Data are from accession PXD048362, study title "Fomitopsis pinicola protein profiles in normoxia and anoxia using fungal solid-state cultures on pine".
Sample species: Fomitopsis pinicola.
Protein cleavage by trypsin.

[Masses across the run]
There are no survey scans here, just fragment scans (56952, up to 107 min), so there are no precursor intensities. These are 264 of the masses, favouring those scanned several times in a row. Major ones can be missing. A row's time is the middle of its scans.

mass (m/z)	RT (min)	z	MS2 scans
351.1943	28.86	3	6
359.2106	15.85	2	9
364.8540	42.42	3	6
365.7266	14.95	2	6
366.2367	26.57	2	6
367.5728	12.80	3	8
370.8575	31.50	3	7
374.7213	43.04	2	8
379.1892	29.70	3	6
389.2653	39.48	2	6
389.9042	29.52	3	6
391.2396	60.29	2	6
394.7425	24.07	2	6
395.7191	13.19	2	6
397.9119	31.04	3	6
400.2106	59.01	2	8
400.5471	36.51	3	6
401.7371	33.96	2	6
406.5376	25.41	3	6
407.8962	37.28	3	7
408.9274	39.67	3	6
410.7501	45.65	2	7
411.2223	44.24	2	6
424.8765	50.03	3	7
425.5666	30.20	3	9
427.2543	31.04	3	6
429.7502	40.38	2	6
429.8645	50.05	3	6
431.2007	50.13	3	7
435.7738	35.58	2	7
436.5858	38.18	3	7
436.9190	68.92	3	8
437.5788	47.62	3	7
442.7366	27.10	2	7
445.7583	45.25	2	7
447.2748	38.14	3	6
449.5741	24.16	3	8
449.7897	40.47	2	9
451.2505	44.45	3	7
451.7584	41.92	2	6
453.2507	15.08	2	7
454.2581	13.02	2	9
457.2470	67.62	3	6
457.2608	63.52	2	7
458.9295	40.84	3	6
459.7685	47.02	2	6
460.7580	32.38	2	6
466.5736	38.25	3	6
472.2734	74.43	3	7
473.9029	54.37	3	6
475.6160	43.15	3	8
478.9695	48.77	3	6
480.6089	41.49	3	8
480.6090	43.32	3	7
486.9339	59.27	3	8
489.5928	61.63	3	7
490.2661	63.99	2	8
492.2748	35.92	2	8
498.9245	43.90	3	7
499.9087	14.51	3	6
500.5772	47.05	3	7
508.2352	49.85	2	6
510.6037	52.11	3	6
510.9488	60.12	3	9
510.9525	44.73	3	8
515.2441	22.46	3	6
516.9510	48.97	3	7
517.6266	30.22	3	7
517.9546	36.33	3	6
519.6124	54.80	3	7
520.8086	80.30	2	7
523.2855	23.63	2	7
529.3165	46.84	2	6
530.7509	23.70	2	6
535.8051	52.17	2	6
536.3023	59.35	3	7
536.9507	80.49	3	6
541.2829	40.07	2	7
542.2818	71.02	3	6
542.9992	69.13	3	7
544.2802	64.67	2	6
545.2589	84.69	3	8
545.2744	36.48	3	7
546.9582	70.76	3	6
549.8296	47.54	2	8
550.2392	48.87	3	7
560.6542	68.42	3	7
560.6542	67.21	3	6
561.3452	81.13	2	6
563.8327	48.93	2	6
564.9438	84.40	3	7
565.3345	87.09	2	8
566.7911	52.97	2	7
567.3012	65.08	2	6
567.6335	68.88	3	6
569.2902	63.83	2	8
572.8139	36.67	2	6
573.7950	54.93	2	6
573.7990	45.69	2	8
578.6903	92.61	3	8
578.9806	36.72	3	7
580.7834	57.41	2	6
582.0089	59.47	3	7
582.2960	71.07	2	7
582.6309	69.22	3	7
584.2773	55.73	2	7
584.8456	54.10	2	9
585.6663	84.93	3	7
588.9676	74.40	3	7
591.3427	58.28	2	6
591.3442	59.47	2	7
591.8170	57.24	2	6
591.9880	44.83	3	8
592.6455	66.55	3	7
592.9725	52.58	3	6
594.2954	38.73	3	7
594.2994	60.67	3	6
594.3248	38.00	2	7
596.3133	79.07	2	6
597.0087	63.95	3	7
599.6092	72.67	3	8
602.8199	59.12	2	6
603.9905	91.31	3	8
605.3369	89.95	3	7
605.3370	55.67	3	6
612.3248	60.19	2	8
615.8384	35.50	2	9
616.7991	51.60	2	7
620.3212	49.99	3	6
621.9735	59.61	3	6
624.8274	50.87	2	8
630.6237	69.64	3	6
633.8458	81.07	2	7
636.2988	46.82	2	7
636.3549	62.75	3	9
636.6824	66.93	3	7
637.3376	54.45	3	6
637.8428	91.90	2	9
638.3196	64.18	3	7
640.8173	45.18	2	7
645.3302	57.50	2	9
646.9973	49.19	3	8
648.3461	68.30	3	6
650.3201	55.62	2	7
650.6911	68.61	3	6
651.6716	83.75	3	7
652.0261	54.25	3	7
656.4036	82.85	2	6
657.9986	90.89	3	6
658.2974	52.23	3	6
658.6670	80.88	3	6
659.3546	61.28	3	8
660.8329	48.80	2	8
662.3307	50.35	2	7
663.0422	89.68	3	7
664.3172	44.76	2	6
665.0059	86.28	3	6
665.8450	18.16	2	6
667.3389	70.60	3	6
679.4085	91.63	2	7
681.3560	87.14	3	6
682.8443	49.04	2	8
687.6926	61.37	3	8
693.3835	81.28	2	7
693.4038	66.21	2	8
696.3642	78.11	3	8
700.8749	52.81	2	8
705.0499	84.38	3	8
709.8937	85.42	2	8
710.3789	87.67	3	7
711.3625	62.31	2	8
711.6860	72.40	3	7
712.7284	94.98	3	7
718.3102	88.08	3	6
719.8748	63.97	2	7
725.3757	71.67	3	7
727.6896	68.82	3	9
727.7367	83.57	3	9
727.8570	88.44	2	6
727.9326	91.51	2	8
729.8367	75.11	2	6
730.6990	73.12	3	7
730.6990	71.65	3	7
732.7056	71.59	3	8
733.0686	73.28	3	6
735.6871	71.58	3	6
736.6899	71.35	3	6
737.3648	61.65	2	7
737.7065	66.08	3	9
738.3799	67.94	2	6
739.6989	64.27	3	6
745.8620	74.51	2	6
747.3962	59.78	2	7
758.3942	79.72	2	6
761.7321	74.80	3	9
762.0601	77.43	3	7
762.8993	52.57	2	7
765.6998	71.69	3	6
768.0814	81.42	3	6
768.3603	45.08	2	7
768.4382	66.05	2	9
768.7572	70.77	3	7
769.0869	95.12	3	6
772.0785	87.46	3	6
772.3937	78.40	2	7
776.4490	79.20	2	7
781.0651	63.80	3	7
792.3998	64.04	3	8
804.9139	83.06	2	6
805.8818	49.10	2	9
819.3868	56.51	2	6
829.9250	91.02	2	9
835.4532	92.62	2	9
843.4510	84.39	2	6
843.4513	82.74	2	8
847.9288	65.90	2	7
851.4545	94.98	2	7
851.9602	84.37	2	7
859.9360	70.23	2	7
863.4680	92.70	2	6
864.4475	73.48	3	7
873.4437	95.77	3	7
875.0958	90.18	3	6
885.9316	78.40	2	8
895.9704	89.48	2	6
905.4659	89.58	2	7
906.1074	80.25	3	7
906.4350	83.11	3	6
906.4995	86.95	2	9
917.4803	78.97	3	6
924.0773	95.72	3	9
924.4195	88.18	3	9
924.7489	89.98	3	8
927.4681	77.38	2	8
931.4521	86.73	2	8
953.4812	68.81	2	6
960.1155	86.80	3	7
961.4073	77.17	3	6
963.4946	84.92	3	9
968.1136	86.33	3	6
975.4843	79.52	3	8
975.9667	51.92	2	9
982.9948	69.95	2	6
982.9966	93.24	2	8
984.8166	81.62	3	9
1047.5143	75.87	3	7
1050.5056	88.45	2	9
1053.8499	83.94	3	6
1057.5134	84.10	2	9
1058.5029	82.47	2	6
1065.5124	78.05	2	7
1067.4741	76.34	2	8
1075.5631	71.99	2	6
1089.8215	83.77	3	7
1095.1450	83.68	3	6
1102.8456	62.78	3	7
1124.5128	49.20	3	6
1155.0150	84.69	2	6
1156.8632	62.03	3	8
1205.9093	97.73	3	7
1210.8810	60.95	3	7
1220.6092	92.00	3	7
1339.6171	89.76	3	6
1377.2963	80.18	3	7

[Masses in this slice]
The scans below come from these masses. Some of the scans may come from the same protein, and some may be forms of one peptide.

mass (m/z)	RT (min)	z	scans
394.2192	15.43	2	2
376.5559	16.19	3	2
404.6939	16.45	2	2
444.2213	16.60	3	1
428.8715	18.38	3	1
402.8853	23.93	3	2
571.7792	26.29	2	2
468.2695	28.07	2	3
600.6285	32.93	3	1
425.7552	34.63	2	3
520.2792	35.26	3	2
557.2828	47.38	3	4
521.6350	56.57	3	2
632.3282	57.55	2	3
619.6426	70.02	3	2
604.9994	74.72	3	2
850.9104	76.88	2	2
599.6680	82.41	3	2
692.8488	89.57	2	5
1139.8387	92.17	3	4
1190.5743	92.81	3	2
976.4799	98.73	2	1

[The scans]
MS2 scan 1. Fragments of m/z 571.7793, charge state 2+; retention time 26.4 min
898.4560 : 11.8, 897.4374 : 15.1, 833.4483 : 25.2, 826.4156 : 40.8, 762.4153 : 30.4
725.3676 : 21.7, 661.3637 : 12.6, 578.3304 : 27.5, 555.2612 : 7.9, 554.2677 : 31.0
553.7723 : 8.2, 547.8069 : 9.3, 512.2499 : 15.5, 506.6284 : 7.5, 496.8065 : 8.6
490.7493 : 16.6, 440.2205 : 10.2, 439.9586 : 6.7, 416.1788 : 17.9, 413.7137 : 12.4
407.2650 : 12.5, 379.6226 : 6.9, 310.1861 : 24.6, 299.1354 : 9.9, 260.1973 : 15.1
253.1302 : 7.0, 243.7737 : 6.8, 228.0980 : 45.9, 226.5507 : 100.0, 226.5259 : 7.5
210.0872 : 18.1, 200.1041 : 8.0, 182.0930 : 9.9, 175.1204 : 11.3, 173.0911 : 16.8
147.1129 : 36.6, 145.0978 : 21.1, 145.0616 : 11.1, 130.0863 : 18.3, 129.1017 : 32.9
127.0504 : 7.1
Identified fragments: b2-H2O (127.0504); y1-H2O (129.1017); y1-NH3 (130.0863); b2 (145.0616); y1 (147.1129); b3-H2O (228.0980); y2 (260.1973); b4-H2O (299.1354); y3 (407.2650); y7^2 (413.7137); y8-H2O^2 (440.2205); y9-H2O^2 (490.7493); y5 (578.3304); y6-CH4SO (661.3637); y6 (725.3676); y7-CH4SO (762.4153); y7 (826.4156); y8-CH4SO (833.4483)
Best candidate: GSTATM[+15.9949]GNFLK (99%)

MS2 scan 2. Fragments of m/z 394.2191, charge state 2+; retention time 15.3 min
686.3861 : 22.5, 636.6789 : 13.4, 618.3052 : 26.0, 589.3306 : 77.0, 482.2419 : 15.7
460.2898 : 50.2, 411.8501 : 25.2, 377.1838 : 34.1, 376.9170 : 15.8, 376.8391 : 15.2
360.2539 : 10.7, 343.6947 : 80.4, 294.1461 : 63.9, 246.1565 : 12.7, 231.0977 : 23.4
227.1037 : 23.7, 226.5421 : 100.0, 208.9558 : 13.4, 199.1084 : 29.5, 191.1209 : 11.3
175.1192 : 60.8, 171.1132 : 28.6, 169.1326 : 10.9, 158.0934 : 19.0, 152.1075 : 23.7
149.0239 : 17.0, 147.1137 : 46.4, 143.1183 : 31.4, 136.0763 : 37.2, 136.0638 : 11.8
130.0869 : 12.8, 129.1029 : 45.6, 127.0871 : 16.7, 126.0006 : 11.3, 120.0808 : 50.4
Identified fragments: y1-NH3 (158.0934); a2 (171.1132); y1 (175.1192); b2 (199.1084); y2 (246.1565); y6^2 (343.6947); y4 (460.2898); y5 (589.3306); y6 (686.3861)
Best candidate: TPETLAR (99%)

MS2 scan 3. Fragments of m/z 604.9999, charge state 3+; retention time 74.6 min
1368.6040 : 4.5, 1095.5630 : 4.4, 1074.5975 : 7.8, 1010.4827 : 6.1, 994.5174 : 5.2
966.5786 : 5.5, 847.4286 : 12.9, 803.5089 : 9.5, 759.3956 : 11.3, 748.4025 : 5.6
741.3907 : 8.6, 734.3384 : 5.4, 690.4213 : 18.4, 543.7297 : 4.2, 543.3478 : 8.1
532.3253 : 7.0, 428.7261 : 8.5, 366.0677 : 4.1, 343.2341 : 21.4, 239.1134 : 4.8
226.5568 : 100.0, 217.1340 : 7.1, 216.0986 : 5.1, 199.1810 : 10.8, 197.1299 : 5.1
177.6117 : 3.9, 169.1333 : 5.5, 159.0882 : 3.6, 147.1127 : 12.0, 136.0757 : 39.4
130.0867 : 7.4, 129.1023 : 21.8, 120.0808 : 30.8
Identified fragments: imm F (120.0808); y1-H2O (129.1023); y1-NH3 (130.0867); imm Y (136.0757); y1 (147.1127); int PV-CO (169.1333); int PV (197.1299); y3 (343.2341); y5 (543.3478); y6 (690.4213); b6 (734.3384); y7 (803.5089); b7 (847.4286); y8 (966.5786); b8 (1010.4827)
Best candidate: IKSM[+15.9949]EEIYLFSLPVK (99%)

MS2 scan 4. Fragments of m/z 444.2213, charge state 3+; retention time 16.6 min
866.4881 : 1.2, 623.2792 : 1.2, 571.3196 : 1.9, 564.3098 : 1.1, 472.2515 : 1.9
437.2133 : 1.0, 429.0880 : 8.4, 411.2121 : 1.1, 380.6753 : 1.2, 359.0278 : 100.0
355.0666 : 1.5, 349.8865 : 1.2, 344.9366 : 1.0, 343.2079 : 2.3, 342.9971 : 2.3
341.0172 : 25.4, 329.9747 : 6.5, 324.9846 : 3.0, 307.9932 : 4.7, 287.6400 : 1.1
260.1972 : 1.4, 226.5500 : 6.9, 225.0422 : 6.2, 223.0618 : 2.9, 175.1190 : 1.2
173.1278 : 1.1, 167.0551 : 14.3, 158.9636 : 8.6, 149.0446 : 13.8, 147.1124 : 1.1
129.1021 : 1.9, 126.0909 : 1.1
Identified fragments: y1 (175.1190); y3 (343.2079); b7^2 (380.6753); y4 (472.2515); y5 (571.3196); b6 (623.2792)
Best candidate: DAHGLEHVEPAR (90%)

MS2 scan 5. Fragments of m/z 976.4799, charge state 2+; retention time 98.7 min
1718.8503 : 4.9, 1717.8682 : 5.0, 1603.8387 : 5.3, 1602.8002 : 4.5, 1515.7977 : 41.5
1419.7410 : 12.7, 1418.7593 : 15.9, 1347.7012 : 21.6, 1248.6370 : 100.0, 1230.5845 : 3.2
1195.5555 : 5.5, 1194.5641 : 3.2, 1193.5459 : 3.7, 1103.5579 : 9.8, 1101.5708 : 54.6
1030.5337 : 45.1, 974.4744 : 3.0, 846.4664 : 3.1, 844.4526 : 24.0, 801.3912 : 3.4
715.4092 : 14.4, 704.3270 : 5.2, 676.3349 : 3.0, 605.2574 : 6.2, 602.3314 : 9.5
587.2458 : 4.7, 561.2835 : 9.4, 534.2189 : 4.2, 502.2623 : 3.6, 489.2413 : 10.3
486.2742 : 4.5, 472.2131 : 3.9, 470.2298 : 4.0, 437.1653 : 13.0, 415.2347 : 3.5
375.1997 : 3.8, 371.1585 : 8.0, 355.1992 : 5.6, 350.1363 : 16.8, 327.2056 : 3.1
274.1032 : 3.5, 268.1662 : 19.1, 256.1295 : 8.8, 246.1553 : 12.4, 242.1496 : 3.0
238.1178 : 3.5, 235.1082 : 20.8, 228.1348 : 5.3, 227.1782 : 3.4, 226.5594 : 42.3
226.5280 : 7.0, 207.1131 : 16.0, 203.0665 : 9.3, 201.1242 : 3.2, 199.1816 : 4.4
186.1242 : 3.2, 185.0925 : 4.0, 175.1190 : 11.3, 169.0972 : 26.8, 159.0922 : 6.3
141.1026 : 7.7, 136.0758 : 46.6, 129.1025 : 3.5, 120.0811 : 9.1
Identified fragments: imm F (120.0811); imm Y (136.0758); int PA-CO (141.1026); imm W (159.0922); int PA (169.0972); y1 (175.1190); int SP (185.0925); int DS (203.0665); a2 (207.1131); int IN (228.1348); b2 (235.1082); int SPA-H2O (238.1178); y2 (246.1553); int SPA (256.1295); int PAV (268.1662); int ADS (274.1032); b3 (350.1363); int SPAV (355.1992); int ADSP (371.1585); y3 (375.1997); int PAVF (415.2347); b4 (437.1653); y4-NH3 (472.2131); int PAVFA (486.2742); y4 (489.2413); b5 (534.2189); b6-H2O (587.2458); y5 (602.3314); b6 (605.2574); a7 (676.3349); b7 (704.3270); y6 (715.4092); y7 (844.4526); y8 (1030.5337); y9 (1101.5708); y10 (1248.6370); y11 (1347.7012); y12 (1418.7593); y13 (1515.7977); y15 (1717.8682)
Best candidate: YADSPAVFAWELINEAR (99%)

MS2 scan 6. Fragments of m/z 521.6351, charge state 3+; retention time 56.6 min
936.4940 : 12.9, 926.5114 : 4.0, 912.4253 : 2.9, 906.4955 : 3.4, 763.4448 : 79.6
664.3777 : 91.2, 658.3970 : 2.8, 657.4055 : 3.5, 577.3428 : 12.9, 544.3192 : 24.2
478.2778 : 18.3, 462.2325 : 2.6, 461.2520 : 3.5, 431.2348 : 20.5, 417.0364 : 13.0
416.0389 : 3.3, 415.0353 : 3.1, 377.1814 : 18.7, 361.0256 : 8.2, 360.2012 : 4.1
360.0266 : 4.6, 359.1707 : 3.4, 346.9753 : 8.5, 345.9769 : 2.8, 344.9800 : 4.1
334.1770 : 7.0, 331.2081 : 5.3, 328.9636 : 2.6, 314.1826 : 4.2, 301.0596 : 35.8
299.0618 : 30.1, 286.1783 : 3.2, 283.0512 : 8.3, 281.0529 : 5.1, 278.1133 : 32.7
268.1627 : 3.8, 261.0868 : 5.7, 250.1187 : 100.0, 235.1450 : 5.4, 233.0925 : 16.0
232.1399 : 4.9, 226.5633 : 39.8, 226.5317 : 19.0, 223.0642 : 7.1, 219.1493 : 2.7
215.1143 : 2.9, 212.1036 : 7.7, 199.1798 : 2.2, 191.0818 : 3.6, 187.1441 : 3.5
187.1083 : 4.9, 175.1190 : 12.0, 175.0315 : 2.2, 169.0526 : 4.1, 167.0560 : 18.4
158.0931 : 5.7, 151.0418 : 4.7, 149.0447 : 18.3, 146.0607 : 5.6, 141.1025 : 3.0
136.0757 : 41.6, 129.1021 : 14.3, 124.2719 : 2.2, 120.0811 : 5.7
Identified fragments: imm Y (136.0757); y1-NH3 (158.0931); y1 (175.1190); y3 (360.2012); y4 (431.2348); y5 (544.3192); y6 (657.4055); b8 (906.4955)
Best candidate: IKTLAYDTILANAR (90%)

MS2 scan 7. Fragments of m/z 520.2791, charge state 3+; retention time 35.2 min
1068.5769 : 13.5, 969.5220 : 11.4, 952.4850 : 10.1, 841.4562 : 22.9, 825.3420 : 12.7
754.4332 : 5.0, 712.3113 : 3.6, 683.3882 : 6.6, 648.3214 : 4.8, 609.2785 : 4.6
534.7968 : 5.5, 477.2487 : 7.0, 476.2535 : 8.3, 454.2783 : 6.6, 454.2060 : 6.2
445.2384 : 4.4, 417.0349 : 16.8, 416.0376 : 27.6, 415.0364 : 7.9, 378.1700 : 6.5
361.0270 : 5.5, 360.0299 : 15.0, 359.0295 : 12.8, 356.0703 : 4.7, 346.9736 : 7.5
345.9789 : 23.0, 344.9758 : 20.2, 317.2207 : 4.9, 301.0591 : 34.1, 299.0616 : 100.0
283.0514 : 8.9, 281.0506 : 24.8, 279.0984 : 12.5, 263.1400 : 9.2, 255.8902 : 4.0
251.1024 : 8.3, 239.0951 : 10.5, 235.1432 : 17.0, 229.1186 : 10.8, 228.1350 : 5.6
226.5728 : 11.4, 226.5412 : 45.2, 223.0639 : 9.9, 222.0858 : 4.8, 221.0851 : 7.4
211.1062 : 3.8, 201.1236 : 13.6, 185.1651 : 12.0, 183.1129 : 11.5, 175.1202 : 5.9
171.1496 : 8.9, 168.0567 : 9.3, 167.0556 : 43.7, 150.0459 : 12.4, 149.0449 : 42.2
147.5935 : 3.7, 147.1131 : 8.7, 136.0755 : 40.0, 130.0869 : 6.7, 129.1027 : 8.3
Identified fragments: y1-H2O (129.1027); y1-NH3 (130.0869); imm Y (136.0755); y1 (147.1131); a2 (201.1236); b2-H2O (211.1062); b2 (229.1186); y3 (317.2207); int DYV (378.1700); y4 (454.2783); y9-H2O^2 (476.2535); y10^2 (534.7968); y6 (683.3882); y7 (754.4332); y8 (841.4562); y9-NH3 (952.4850); y9 (969.5220); y10 (1068.5769)
Best candidate: LDYVVQSATQHGIK (99%)

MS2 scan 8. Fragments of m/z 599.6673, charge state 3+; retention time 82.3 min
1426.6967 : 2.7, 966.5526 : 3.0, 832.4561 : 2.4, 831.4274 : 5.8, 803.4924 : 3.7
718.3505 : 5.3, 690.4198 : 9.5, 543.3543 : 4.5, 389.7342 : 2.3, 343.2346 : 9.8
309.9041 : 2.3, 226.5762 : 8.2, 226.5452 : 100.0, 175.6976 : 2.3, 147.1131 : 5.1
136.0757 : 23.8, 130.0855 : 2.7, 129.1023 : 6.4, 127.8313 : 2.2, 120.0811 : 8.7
Relative to scan 3, the neutral mass is about 16.00 Da lighter. Recurring here: that scan's y1, y3, y5, y6 and y7. Moved by the same mass: that scan's b6 to 718.3505, b7 to 831.4274.
Identified fragments: imm F (120.0811); y1-H2O (129.1023); y1-NH3 (130.0855); imm Y (136.0757); y1 (147.1131); y3 (343.2346); y5 (543.3543); y6 (690.4198); b6 (718.3505); y7 (803.4924); b7 (831.4274); y8 (966.5526)
Best candidate: IKSMEEIYLFSLPVK (99%)

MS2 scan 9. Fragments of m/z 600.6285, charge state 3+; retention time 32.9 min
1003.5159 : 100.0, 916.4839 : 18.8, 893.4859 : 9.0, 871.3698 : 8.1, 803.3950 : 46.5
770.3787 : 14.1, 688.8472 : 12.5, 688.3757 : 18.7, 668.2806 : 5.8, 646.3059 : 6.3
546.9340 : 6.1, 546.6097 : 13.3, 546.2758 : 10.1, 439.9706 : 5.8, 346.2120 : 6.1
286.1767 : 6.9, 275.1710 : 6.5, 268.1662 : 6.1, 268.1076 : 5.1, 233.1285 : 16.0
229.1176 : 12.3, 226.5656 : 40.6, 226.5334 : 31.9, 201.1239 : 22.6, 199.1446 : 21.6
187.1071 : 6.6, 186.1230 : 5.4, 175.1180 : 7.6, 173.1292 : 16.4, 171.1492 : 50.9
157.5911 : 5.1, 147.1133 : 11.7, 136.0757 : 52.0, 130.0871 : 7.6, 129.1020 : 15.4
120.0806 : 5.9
Identified fragments: y1-H2O (129.1020); y1-NH3 (130.0871); imm Y (136.0757); y1 (147.1133); y2-H2O (186.1230); y2-NH3 (187.1071); a2 (233.1285); y3 (275.1710); y4 (346.2120); y15^3 (546.2758); y15^3 13C (546.6097); y13^2 (688.8472); y14^2 (770.3787)
Best candidate: YPYDEHSAHLQLAAGK (90%)
Likely co-fragmented peptide: VVSIDTNAVQR, 2+, precursor 601.33. Ions: y1 (175.1180); b2 (199.1446); b3 (286.1767); y6 (688.3757); y7 (803.3950); y8 (916.4839); y9 (1003.5159)

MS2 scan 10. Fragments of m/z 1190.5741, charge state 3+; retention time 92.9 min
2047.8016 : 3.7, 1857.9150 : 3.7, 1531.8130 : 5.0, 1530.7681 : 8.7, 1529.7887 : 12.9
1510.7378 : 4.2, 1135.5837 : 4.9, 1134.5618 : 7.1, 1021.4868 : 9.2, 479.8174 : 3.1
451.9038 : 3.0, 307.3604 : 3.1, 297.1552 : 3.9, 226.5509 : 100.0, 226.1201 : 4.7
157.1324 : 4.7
Identified fragments: a2 (157.1324); int PQA (297.1552); y9 (1021.4868); y10 (1134.5618); b14 (1510.7378); y14 (1529.7887)
Best candidate: AISDLGFEHPSEVQQEC[+57.0215]IPQAVLGMDVLC[+57.0215]QAK (60%)

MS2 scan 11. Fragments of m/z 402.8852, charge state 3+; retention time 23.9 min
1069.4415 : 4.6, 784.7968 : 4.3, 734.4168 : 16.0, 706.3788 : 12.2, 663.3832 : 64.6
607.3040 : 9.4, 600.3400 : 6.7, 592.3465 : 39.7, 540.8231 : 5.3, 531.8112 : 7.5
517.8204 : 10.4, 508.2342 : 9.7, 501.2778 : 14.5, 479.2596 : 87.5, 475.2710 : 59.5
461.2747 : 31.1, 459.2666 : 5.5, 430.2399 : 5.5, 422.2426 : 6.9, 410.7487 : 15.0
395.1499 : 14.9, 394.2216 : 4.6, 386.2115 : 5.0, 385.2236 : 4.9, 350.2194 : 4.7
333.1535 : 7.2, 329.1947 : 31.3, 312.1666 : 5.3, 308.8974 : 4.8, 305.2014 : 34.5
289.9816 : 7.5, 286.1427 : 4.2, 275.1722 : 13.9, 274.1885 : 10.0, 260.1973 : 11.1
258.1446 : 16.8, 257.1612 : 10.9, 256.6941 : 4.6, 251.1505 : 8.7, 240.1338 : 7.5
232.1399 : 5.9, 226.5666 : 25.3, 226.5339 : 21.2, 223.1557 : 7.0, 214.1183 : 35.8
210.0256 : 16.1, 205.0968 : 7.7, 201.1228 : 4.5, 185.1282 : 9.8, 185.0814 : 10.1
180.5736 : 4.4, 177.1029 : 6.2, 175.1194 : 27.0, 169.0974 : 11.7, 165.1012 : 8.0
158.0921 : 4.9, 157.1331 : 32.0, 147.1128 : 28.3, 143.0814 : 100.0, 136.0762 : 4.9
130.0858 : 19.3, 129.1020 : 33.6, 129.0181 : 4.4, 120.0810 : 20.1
Identified fragments: y1-NH3 (158.0921); y3^2 (165.1012); y1 (175.1194); y2 (232.1399); y3-NH3 (312.1666); y3 (329.1947); int HIV (350.2194); b3 (395.1499); y4 (430.2399); b9-H2O^2 (479.2596); y5 (501.2778); b4 (508.2342); y6 (600.3400); b5 (607.3040); b6 (706.3788)
Best candidate: C[+57.0215]PHIVVATPGR (99%)

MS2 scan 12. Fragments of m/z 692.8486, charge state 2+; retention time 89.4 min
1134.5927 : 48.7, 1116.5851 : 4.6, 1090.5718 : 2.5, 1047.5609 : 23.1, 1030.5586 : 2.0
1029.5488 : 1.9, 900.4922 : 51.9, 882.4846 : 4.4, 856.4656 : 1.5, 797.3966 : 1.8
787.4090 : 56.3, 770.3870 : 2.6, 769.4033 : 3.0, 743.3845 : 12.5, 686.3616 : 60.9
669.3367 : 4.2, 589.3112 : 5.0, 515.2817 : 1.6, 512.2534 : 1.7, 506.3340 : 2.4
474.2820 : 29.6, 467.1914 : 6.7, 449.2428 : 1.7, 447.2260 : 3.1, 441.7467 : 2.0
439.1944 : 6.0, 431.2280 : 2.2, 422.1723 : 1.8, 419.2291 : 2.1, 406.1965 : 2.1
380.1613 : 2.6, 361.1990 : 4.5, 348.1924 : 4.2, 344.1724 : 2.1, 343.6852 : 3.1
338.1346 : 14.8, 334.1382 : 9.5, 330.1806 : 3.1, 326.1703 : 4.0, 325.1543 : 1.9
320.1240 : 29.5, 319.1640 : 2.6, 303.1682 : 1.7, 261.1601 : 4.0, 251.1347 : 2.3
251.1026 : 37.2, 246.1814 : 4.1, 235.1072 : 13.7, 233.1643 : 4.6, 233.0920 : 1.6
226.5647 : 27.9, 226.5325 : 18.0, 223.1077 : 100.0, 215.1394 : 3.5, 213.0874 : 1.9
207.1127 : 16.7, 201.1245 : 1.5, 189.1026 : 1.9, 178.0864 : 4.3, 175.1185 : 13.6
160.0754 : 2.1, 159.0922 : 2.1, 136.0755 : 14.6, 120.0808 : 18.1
Identified fragments: imm F (120.0808); imm Y (136.0755); imm W (159.0922); y1 (175.1185); int SF-CO (207.1127); int PD (213.0874); int LT (215.1394); a2 (223.1077); b2-H2O (233.0920); int FL-CO (233.1643); int SF (235.1072); b2 (251.1026); int FL (261.1601); b3-H2O (320.1240); int PDL (326.1703); int SFL-H2O (330.1806); b3 (338.1346); y5^2 (343.6852); y2-NH3 (344.1724); int SFL (348.1924); y2 (361.1990); y7-H2O^2 (441.7467); int SFLT (449.2428); b4-H2O (467.1914); y3 (474.2820); int PDLW (512.2534); y8-H2O^2 (515.2817); y4 (589.3112); y5-NH3 (669.3367); y5 (686.3616); y6-H2O (769.4033); y6-NH3 (770.3870); y6 (787.4090); y7-H2O (882.4846); y7 (900.4922); y8-H2O (1029.5488); y8-H2O 13C (1030.5586); y8 (1047.5609); y9-H2O (1116.5851); y9 (1134.5927)
Best candidate: SYSFLTPDLWR (99%)

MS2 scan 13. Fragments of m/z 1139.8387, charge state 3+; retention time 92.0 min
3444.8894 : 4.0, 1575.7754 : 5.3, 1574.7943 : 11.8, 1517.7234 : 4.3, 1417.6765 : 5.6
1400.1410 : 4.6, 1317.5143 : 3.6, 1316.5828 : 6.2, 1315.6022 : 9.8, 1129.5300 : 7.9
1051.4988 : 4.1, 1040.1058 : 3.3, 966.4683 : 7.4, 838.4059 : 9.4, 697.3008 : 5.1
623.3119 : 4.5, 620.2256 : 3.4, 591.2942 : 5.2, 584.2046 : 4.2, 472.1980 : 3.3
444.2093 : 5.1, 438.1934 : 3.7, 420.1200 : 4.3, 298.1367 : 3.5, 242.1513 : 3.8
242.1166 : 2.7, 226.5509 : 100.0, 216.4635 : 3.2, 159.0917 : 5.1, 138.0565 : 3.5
Identified fragments: imm W (159.0917); int PGS (242.1166); b4 (420.1200); y5 (623.3119); y7 (838.4059); y8 (966.4683); y18^2 (1051.4988); y9 (1129.5300); y10 (1315.6022); y12 (1517.7234)
Best candidate: C[+57.0215]SGDSLPAGPDC[+57.0215]VPGSETLTTWYQSQSDFVR (90%)

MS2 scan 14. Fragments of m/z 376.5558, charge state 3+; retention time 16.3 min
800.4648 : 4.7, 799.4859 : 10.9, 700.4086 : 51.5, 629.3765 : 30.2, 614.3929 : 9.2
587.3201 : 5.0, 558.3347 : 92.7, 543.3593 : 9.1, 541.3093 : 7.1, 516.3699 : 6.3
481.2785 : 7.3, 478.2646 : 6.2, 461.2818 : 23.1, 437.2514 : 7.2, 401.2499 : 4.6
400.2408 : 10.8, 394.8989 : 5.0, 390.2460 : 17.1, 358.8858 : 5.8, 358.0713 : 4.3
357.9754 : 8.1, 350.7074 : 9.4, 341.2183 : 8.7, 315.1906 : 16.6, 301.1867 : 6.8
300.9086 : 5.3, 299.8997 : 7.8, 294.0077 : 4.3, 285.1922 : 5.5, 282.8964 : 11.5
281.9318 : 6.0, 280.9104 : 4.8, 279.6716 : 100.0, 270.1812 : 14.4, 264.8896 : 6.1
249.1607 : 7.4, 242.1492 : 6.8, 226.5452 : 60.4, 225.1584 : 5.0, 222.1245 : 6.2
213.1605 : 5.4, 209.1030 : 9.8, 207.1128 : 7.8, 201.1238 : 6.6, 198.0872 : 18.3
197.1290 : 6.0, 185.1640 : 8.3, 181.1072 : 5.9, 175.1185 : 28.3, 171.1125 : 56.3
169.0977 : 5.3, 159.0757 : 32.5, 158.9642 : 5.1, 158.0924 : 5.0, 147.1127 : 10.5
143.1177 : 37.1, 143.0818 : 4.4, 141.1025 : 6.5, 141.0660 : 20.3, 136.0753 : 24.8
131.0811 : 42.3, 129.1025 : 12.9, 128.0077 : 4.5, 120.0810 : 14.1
Identified fragments: a2 (131.0811); b2-H2O (141.0660); int AP-CO (141.1025); int AA (143.0818); int GL-CO (143.1177); y1-NH3 (158.0924); b2 (159.0757); int AP (169.0977); int GL (171.1125); y1 (175.1185); int LV-CO (185.1640); b3-H2O (198.0872); int LV (213.1605); int VAA (242.1492); int GLV (270.1812); y5^2 (279.6716); y6^2 (315.1906); int GLVA (341.2183); y7^2 (350.7074); y3 (390.2460); y8^2 (400.2408); y4 (461.2818); b6-H2O (481.2785); y5-NH3 (541.3093); y5 (558.3347); y6 (629.3765); y7 (700.4086); y8 (799.4859)
Best candidate: GTGLVAAPASKR (99%)

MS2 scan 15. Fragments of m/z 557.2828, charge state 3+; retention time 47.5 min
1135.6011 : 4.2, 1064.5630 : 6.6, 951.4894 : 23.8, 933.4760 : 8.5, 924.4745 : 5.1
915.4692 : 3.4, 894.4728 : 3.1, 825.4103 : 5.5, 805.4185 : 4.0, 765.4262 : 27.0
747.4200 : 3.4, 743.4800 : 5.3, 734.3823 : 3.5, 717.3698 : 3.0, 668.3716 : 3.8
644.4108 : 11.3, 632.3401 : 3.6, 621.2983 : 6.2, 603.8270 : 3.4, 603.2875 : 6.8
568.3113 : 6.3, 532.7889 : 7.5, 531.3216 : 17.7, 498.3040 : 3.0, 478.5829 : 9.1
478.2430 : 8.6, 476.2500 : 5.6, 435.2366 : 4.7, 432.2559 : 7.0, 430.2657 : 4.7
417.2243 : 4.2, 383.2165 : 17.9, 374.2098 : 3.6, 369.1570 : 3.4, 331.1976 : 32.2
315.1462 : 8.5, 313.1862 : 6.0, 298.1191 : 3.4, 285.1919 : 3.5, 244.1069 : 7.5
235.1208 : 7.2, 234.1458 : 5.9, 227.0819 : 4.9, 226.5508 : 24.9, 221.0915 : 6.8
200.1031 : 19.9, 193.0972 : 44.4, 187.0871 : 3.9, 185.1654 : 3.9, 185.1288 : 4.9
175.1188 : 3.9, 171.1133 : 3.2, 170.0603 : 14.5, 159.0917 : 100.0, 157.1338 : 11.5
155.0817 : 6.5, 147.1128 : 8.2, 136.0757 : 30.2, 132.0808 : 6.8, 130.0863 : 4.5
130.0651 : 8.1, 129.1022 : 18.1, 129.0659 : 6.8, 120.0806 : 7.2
Identified fragments: int GA (129.0659); y1-H2O (129.1022); y1-NH3 (130.0863); imm Y (136.0757); y1 (147.1128); int AL-CO (157.1338); imm W (159.0917); int LG (171.1133); int AL (185.1288); a2 (193.0972); int GAA (200.1031); b2 (221.0915); y2 (234.1458); int PH (235.1208); int WG (244.1069); y3-H2O (313.1862); int WGA (315.1462); y3 (331.1976); y7-H2O^2 (374.2098); y7^2 (383.2165); y4 (430.2657); int PHTV (435.2366); y9^2 (476.2500); y5 (531.3216); y10^2 (532.7889); y11^2 (568.3113); y12^2 (603.8270); y13^2 (632.3401); y6 (668.3716); y7-H2O (747.4200); y7 (765.4262); y8 (894.4728); y9-H2O (933.4760); y9 (951.4894); y10 (1064.5630); y11 (1135.6011)
Best candidate: GYWGAALGEPHTVPSK (99%)

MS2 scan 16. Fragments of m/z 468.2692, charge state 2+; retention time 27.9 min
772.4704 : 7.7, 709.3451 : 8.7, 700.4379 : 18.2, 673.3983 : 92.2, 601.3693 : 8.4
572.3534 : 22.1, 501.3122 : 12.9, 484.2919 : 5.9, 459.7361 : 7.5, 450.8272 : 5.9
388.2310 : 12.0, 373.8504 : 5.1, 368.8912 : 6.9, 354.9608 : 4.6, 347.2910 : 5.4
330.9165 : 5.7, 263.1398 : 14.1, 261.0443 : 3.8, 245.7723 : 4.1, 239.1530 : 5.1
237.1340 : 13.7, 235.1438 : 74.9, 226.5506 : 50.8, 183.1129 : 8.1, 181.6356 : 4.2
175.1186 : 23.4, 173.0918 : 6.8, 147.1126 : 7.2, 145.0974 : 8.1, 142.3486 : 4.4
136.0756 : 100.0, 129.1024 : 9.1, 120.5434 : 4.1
Identified fragments: imm Y (136.0756); int TA-CO (145.0974); int TA (173.0918); y1 (175.1186); a2 (235.1438); b2 (263.1398); y3 (388.2310); y4-NH3 (484.2919); y4 (501.3122); y5 (572.3534); y6 (673.3983); y7 (772.4704)
Best candidate: YVTAIVNR (99%)

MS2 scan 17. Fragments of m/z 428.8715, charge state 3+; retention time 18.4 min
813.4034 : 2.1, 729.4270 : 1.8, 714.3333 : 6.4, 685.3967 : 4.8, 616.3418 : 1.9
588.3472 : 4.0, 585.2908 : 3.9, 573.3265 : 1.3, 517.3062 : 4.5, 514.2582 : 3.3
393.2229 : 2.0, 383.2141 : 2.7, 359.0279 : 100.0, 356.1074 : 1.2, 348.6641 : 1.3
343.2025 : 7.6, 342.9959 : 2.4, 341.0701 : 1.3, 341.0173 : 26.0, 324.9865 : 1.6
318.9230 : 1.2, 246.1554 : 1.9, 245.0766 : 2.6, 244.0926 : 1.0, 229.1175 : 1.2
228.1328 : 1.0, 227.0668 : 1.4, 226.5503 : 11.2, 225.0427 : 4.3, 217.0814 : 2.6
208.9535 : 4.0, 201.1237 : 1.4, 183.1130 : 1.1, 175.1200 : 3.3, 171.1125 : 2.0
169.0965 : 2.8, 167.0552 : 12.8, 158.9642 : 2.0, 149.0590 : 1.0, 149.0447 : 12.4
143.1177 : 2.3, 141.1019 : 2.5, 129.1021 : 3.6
Identified fragments: y1 (175.1200); b2 (228.1328); y2 (246.1554); y6-H2O^2 (348.6641); y3 (383.2141); y4 (514.2582); y5 (585.2908); y6 (714.3333); y7 (813.4034)
Best candidate: VQDEVEAMHAR (90%)

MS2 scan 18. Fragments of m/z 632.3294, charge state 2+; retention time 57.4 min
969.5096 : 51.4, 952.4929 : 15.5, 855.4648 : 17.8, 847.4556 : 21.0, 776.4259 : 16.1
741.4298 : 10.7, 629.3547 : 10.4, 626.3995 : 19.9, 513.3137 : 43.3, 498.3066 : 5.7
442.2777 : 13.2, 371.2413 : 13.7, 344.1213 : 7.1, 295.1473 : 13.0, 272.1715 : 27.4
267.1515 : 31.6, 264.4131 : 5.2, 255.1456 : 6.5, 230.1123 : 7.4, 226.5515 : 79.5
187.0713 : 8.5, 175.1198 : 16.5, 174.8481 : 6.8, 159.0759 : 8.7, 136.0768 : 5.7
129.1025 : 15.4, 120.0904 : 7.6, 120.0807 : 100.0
Identified fragments: imm F (120.0807); y1 (175.1198); y2-NH3 (255.1456); a2 (267.1515); y2 (272.1715); b2 (295.1473); int NND (344.1213); y3 (371.2413); y4 (442.2777); y5 (513.3137); y6 (626.3995); y7 (741.4298); y8 (855.4648); y9-NH3 (952.4929); y9 (969.5096)
Best candidate: FFNNDIAAVPR (99%)

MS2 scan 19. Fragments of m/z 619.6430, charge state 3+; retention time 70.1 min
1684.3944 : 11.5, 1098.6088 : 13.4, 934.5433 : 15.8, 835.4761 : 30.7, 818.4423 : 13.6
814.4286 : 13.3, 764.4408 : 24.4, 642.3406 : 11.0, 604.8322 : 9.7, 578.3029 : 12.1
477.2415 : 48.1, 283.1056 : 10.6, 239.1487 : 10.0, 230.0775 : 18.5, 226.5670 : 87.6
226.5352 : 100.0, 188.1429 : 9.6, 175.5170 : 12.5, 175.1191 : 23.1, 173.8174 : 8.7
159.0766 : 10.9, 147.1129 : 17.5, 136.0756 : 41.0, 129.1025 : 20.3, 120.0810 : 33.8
Identified fragments: imm Y (136.0756); y1 (175.1191); b2 (230.0775); y10-H2O^2 (604.8322); y11^2 (642.3406); y6 (764.4408); y15^2 (814.4286); y7-NH3 (818.4423); y7 (835.4761); y8 (934.5433)
Best candidate: DNTGSVGEYVANYIAKR (90%)

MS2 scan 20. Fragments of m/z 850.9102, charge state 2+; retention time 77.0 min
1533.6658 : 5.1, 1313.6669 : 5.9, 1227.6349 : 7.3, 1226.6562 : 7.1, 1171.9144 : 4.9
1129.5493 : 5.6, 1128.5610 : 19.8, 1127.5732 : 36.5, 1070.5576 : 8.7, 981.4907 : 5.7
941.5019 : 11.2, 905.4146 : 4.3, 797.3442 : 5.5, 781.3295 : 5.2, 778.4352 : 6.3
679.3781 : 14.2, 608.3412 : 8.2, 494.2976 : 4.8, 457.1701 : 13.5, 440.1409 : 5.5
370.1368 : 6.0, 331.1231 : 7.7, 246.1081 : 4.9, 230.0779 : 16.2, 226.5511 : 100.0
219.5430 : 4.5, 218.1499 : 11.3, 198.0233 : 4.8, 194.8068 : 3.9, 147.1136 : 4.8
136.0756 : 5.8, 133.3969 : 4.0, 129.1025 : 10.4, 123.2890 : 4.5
Against scan 19, the neutral mass is about 156.10 Da lighter. Shared peaks include that scan's b2. Moved by the same mass: scan 19's y6 to 608.3412 (y5 here), y7 to 679.3781 (y6 here), y8 to 778.4352 (y7 here).
Identified fragments: y1-H2O (129.1025); imm Y (136.0756); y1 (147.1136); y2 (218.1499); b2 (230.0779); int TGS (246.1081); b3 (331.1231); b4-H2O (370.1368); b5-H2O (457.1701); y4 (494.2976); y5 (608.3412); y6 (679.3781); y7 (778.4352); y8 (941.5019); y9 (1070.5576); y10 (1127.5732); y11 (1226.6562); y12 (1313.6669)
Best candidate: DNTGSVGEYVANYIAK (99%)

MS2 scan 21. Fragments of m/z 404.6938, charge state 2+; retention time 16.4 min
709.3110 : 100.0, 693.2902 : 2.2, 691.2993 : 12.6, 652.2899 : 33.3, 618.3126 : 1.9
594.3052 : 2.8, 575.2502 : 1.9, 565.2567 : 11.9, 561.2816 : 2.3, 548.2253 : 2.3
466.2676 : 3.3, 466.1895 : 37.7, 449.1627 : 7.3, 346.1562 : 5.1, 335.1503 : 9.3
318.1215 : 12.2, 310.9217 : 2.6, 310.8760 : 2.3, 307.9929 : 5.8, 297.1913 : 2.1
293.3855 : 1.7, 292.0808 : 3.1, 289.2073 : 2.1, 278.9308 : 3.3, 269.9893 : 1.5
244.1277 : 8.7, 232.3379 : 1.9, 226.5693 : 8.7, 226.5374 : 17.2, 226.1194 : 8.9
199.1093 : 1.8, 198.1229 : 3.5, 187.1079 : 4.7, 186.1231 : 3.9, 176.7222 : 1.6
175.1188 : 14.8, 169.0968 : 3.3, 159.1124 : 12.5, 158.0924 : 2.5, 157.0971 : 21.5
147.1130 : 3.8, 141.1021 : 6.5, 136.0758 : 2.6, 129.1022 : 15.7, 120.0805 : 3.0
Identified fragments: a2 (129.1022); b2 (157.0971); y1-NH3 (158.0924); int SV-CO (159.1124); int SV-H2O (169.0968); y1 (175.1188); int SV (187.1079); b3-H2O (226.1194); b3 (244.1277); y2-NH3 (318.1215); y2 (335.1503); y6-H2O^2 (346.1562); y3-NH3 (449.1627); y3 (466.1895); y4 (565.2567); y5 (652.2899); y6-H2O (691.2993); y6 (709.3110)
Best candidate: VGSVMC[+57.0215]R (99%)

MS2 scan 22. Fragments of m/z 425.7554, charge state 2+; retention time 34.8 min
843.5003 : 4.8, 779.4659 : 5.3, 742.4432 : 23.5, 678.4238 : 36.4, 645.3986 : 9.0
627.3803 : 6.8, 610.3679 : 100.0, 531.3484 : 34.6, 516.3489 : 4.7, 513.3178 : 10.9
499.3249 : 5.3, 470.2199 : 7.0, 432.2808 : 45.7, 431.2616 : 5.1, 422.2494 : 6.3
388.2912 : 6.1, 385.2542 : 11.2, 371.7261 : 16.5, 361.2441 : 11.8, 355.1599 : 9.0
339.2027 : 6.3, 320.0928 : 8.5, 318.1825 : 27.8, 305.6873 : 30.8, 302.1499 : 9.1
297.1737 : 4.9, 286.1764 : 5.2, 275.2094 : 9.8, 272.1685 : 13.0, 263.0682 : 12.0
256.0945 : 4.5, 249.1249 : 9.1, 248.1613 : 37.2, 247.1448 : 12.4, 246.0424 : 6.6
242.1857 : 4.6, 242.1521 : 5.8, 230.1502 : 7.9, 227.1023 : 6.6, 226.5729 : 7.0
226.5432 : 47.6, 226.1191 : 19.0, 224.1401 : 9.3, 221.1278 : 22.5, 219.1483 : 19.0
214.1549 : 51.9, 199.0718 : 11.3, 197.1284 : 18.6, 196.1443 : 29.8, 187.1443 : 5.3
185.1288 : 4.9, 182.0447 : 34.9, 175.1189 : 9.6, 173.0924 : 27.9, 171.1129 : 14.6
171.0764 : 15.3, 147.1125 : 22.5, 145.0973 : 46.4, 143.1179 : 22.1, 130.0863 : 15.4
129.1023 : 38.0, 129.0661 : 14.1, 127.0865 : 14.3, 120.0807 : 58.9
Identified fragments: imm F (120.0807); y1-H2O (129.1023); y1-NH3 (130.0863); a2 (145.0973); y1 (147.1125); b2 (173.0924); y2-H2O (230.1502); y2 (248.1613); int AIT (286.1764); b3-H2O (302.1499); int FVA (318.1825); y3 (361.2441); int FVAI (431.2616); y4 (432.2808); y5 (531.3484); y6 (678.4238); y7 (779.4659)
Best candidate: ATFVAITK (99%)
Likely co-fragmented peptide: DM[+15.9949]GLTPEQLKK, 3+, precursor 425.89. Ions: b2 (263.0682); y2 (275.2094); b3 (320.0928); y3 (388.2912); y4 (516.3489); y6 (742.4432)

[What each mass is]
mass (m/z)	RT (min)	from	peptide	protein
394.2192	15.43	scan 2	TPETLAR	DUF302 domain-containing protein (S8EA96)
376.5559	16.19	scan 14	GTGLVAAPASKR	Small ribosomal subunit protein uS5 (S8FUW7)
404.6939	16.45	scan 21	VGSVMC[+57.0215]R	Small ribosomal subunit protein uS5 (S8FUW7)
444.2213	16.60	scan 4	DAHGLEHVEPAR	DUF302 domain-containing protein (S8EA96)
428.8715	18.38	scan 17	VQDEVEAMHAR	Glucosamine-6-phosphate isomerase (S8E2D5)
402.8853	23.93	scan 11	C[+57.0215]PHIVVATPGR	ATP-dependent RNA helicase SUB2 (A0A165P1T7)
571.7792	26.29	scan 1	GSTATM[+15.9949]GNFLK	Small ribosomal subunit protein uS5 (S8FUW7)
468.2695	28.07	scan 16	YVTAIVNR	mannan endo-1,4-beta-mannosidase (S8FRR5)
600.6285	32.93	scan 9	YPYDEHSAHLQLAAGK	Small ribosomal subunit protein uS5 (S8FUW7)
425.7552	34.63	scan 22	ATFVAITK	Small ribosomal subunit protein uS5 (S8FUW7)
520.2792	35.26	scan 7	LDYVVQSATQHGIK	mannan endo-1,4-beta-mannosidase (S8FRR5)
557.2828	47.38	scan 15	GYWGAALGEPHTVPSK	Small ribosomal subunit protein uS5 (S8FUW7)
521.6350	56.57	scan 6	IKTLAYDTILANAR	Glucosamine-6-phosphate isomerase (S8E2D5)
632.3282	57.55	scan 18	FFNNDIAAVPR	Glucosamine-6-phosphate isomerase (S8E2D5)
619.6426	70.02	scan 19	DNTGSVGEYVANYIAKR	Glucosamine-6-phosphate isomerase (S8E2D5)
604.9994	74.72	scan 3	IKSM[+15.9949]EEIYLFSLPVK	Small ribosomal subunit protein uS5 (S8FUW7)
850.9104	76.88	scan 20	DNTGSVGEYVANYIAK	Glucosamine-6-phosphate isomerase (S8E2D5)
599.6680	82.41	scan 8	IKSMEEIYLFSLPVK	Small ribosomal subunit protein uS5 (S8FUW7)
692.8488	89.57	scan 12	SYSFLTPDLWR	Small ribosomal subunit protein uS5 (S8FUW7)
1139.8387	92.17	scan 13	C[+57.0215]SGDSLPAGPDC[+57.0215]VPGSETLTTWYQSQSDFVR	mannan endo-1,4-beta-mannosidase (S8FRR5)
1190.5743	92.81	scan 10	AISDLGFEHPSEVQQEC[+57.0215]IPQAVLGMDVLC[+57.0215]QAK (uncertain)	ATP-dependent RNA helicase SUB2 (A0A165P1T7), if the peptide is right
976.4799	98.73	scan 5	YADSPAVFAWELINEAR	mannan endo-1,4-beta-mannosidase (S8FRR5)

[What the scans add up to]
- Scans 1, 3, 8, 9, 12, 14, 15, 21 and 22: 8 peptides of Small ribosomal subunit protein uS5 (FOMPIDRAFT_1021696, S8FUW7, Fomitopsis schrenkii). These scans cover residues 52-66, 144-159, 164-170, 177-188, 204-233 and 240-255 of its 258 residues.
- Scans 2 and 4: 2 peptides of DUF302 domain-containing protein (FOMPIDRAFT_1036013, S8EA96, Fomitopsis schrenkii). These scans cover residues 355-366 and 516-522 of its 702 residues.
- Scans 5, 7, 13 and 16: 4 peptides of mannan endo-1,4-beta-mannosidase (FOMPIDRAFT_150261, S8FRR5, Fomitopsis schrenkii). These scans cover residues 122-135 and 180-235 of its 425 residues.
- Scans 6, 17, 18, 19 and 20: 5 peptides of Glucosamine-6-phosphate isomerase (FOMPIDRAFT_1031964, S8E2D5, Fomitopsis schrenkii). These scans cover residues 7-23, 159-183 and 261-271 of its 286 residues.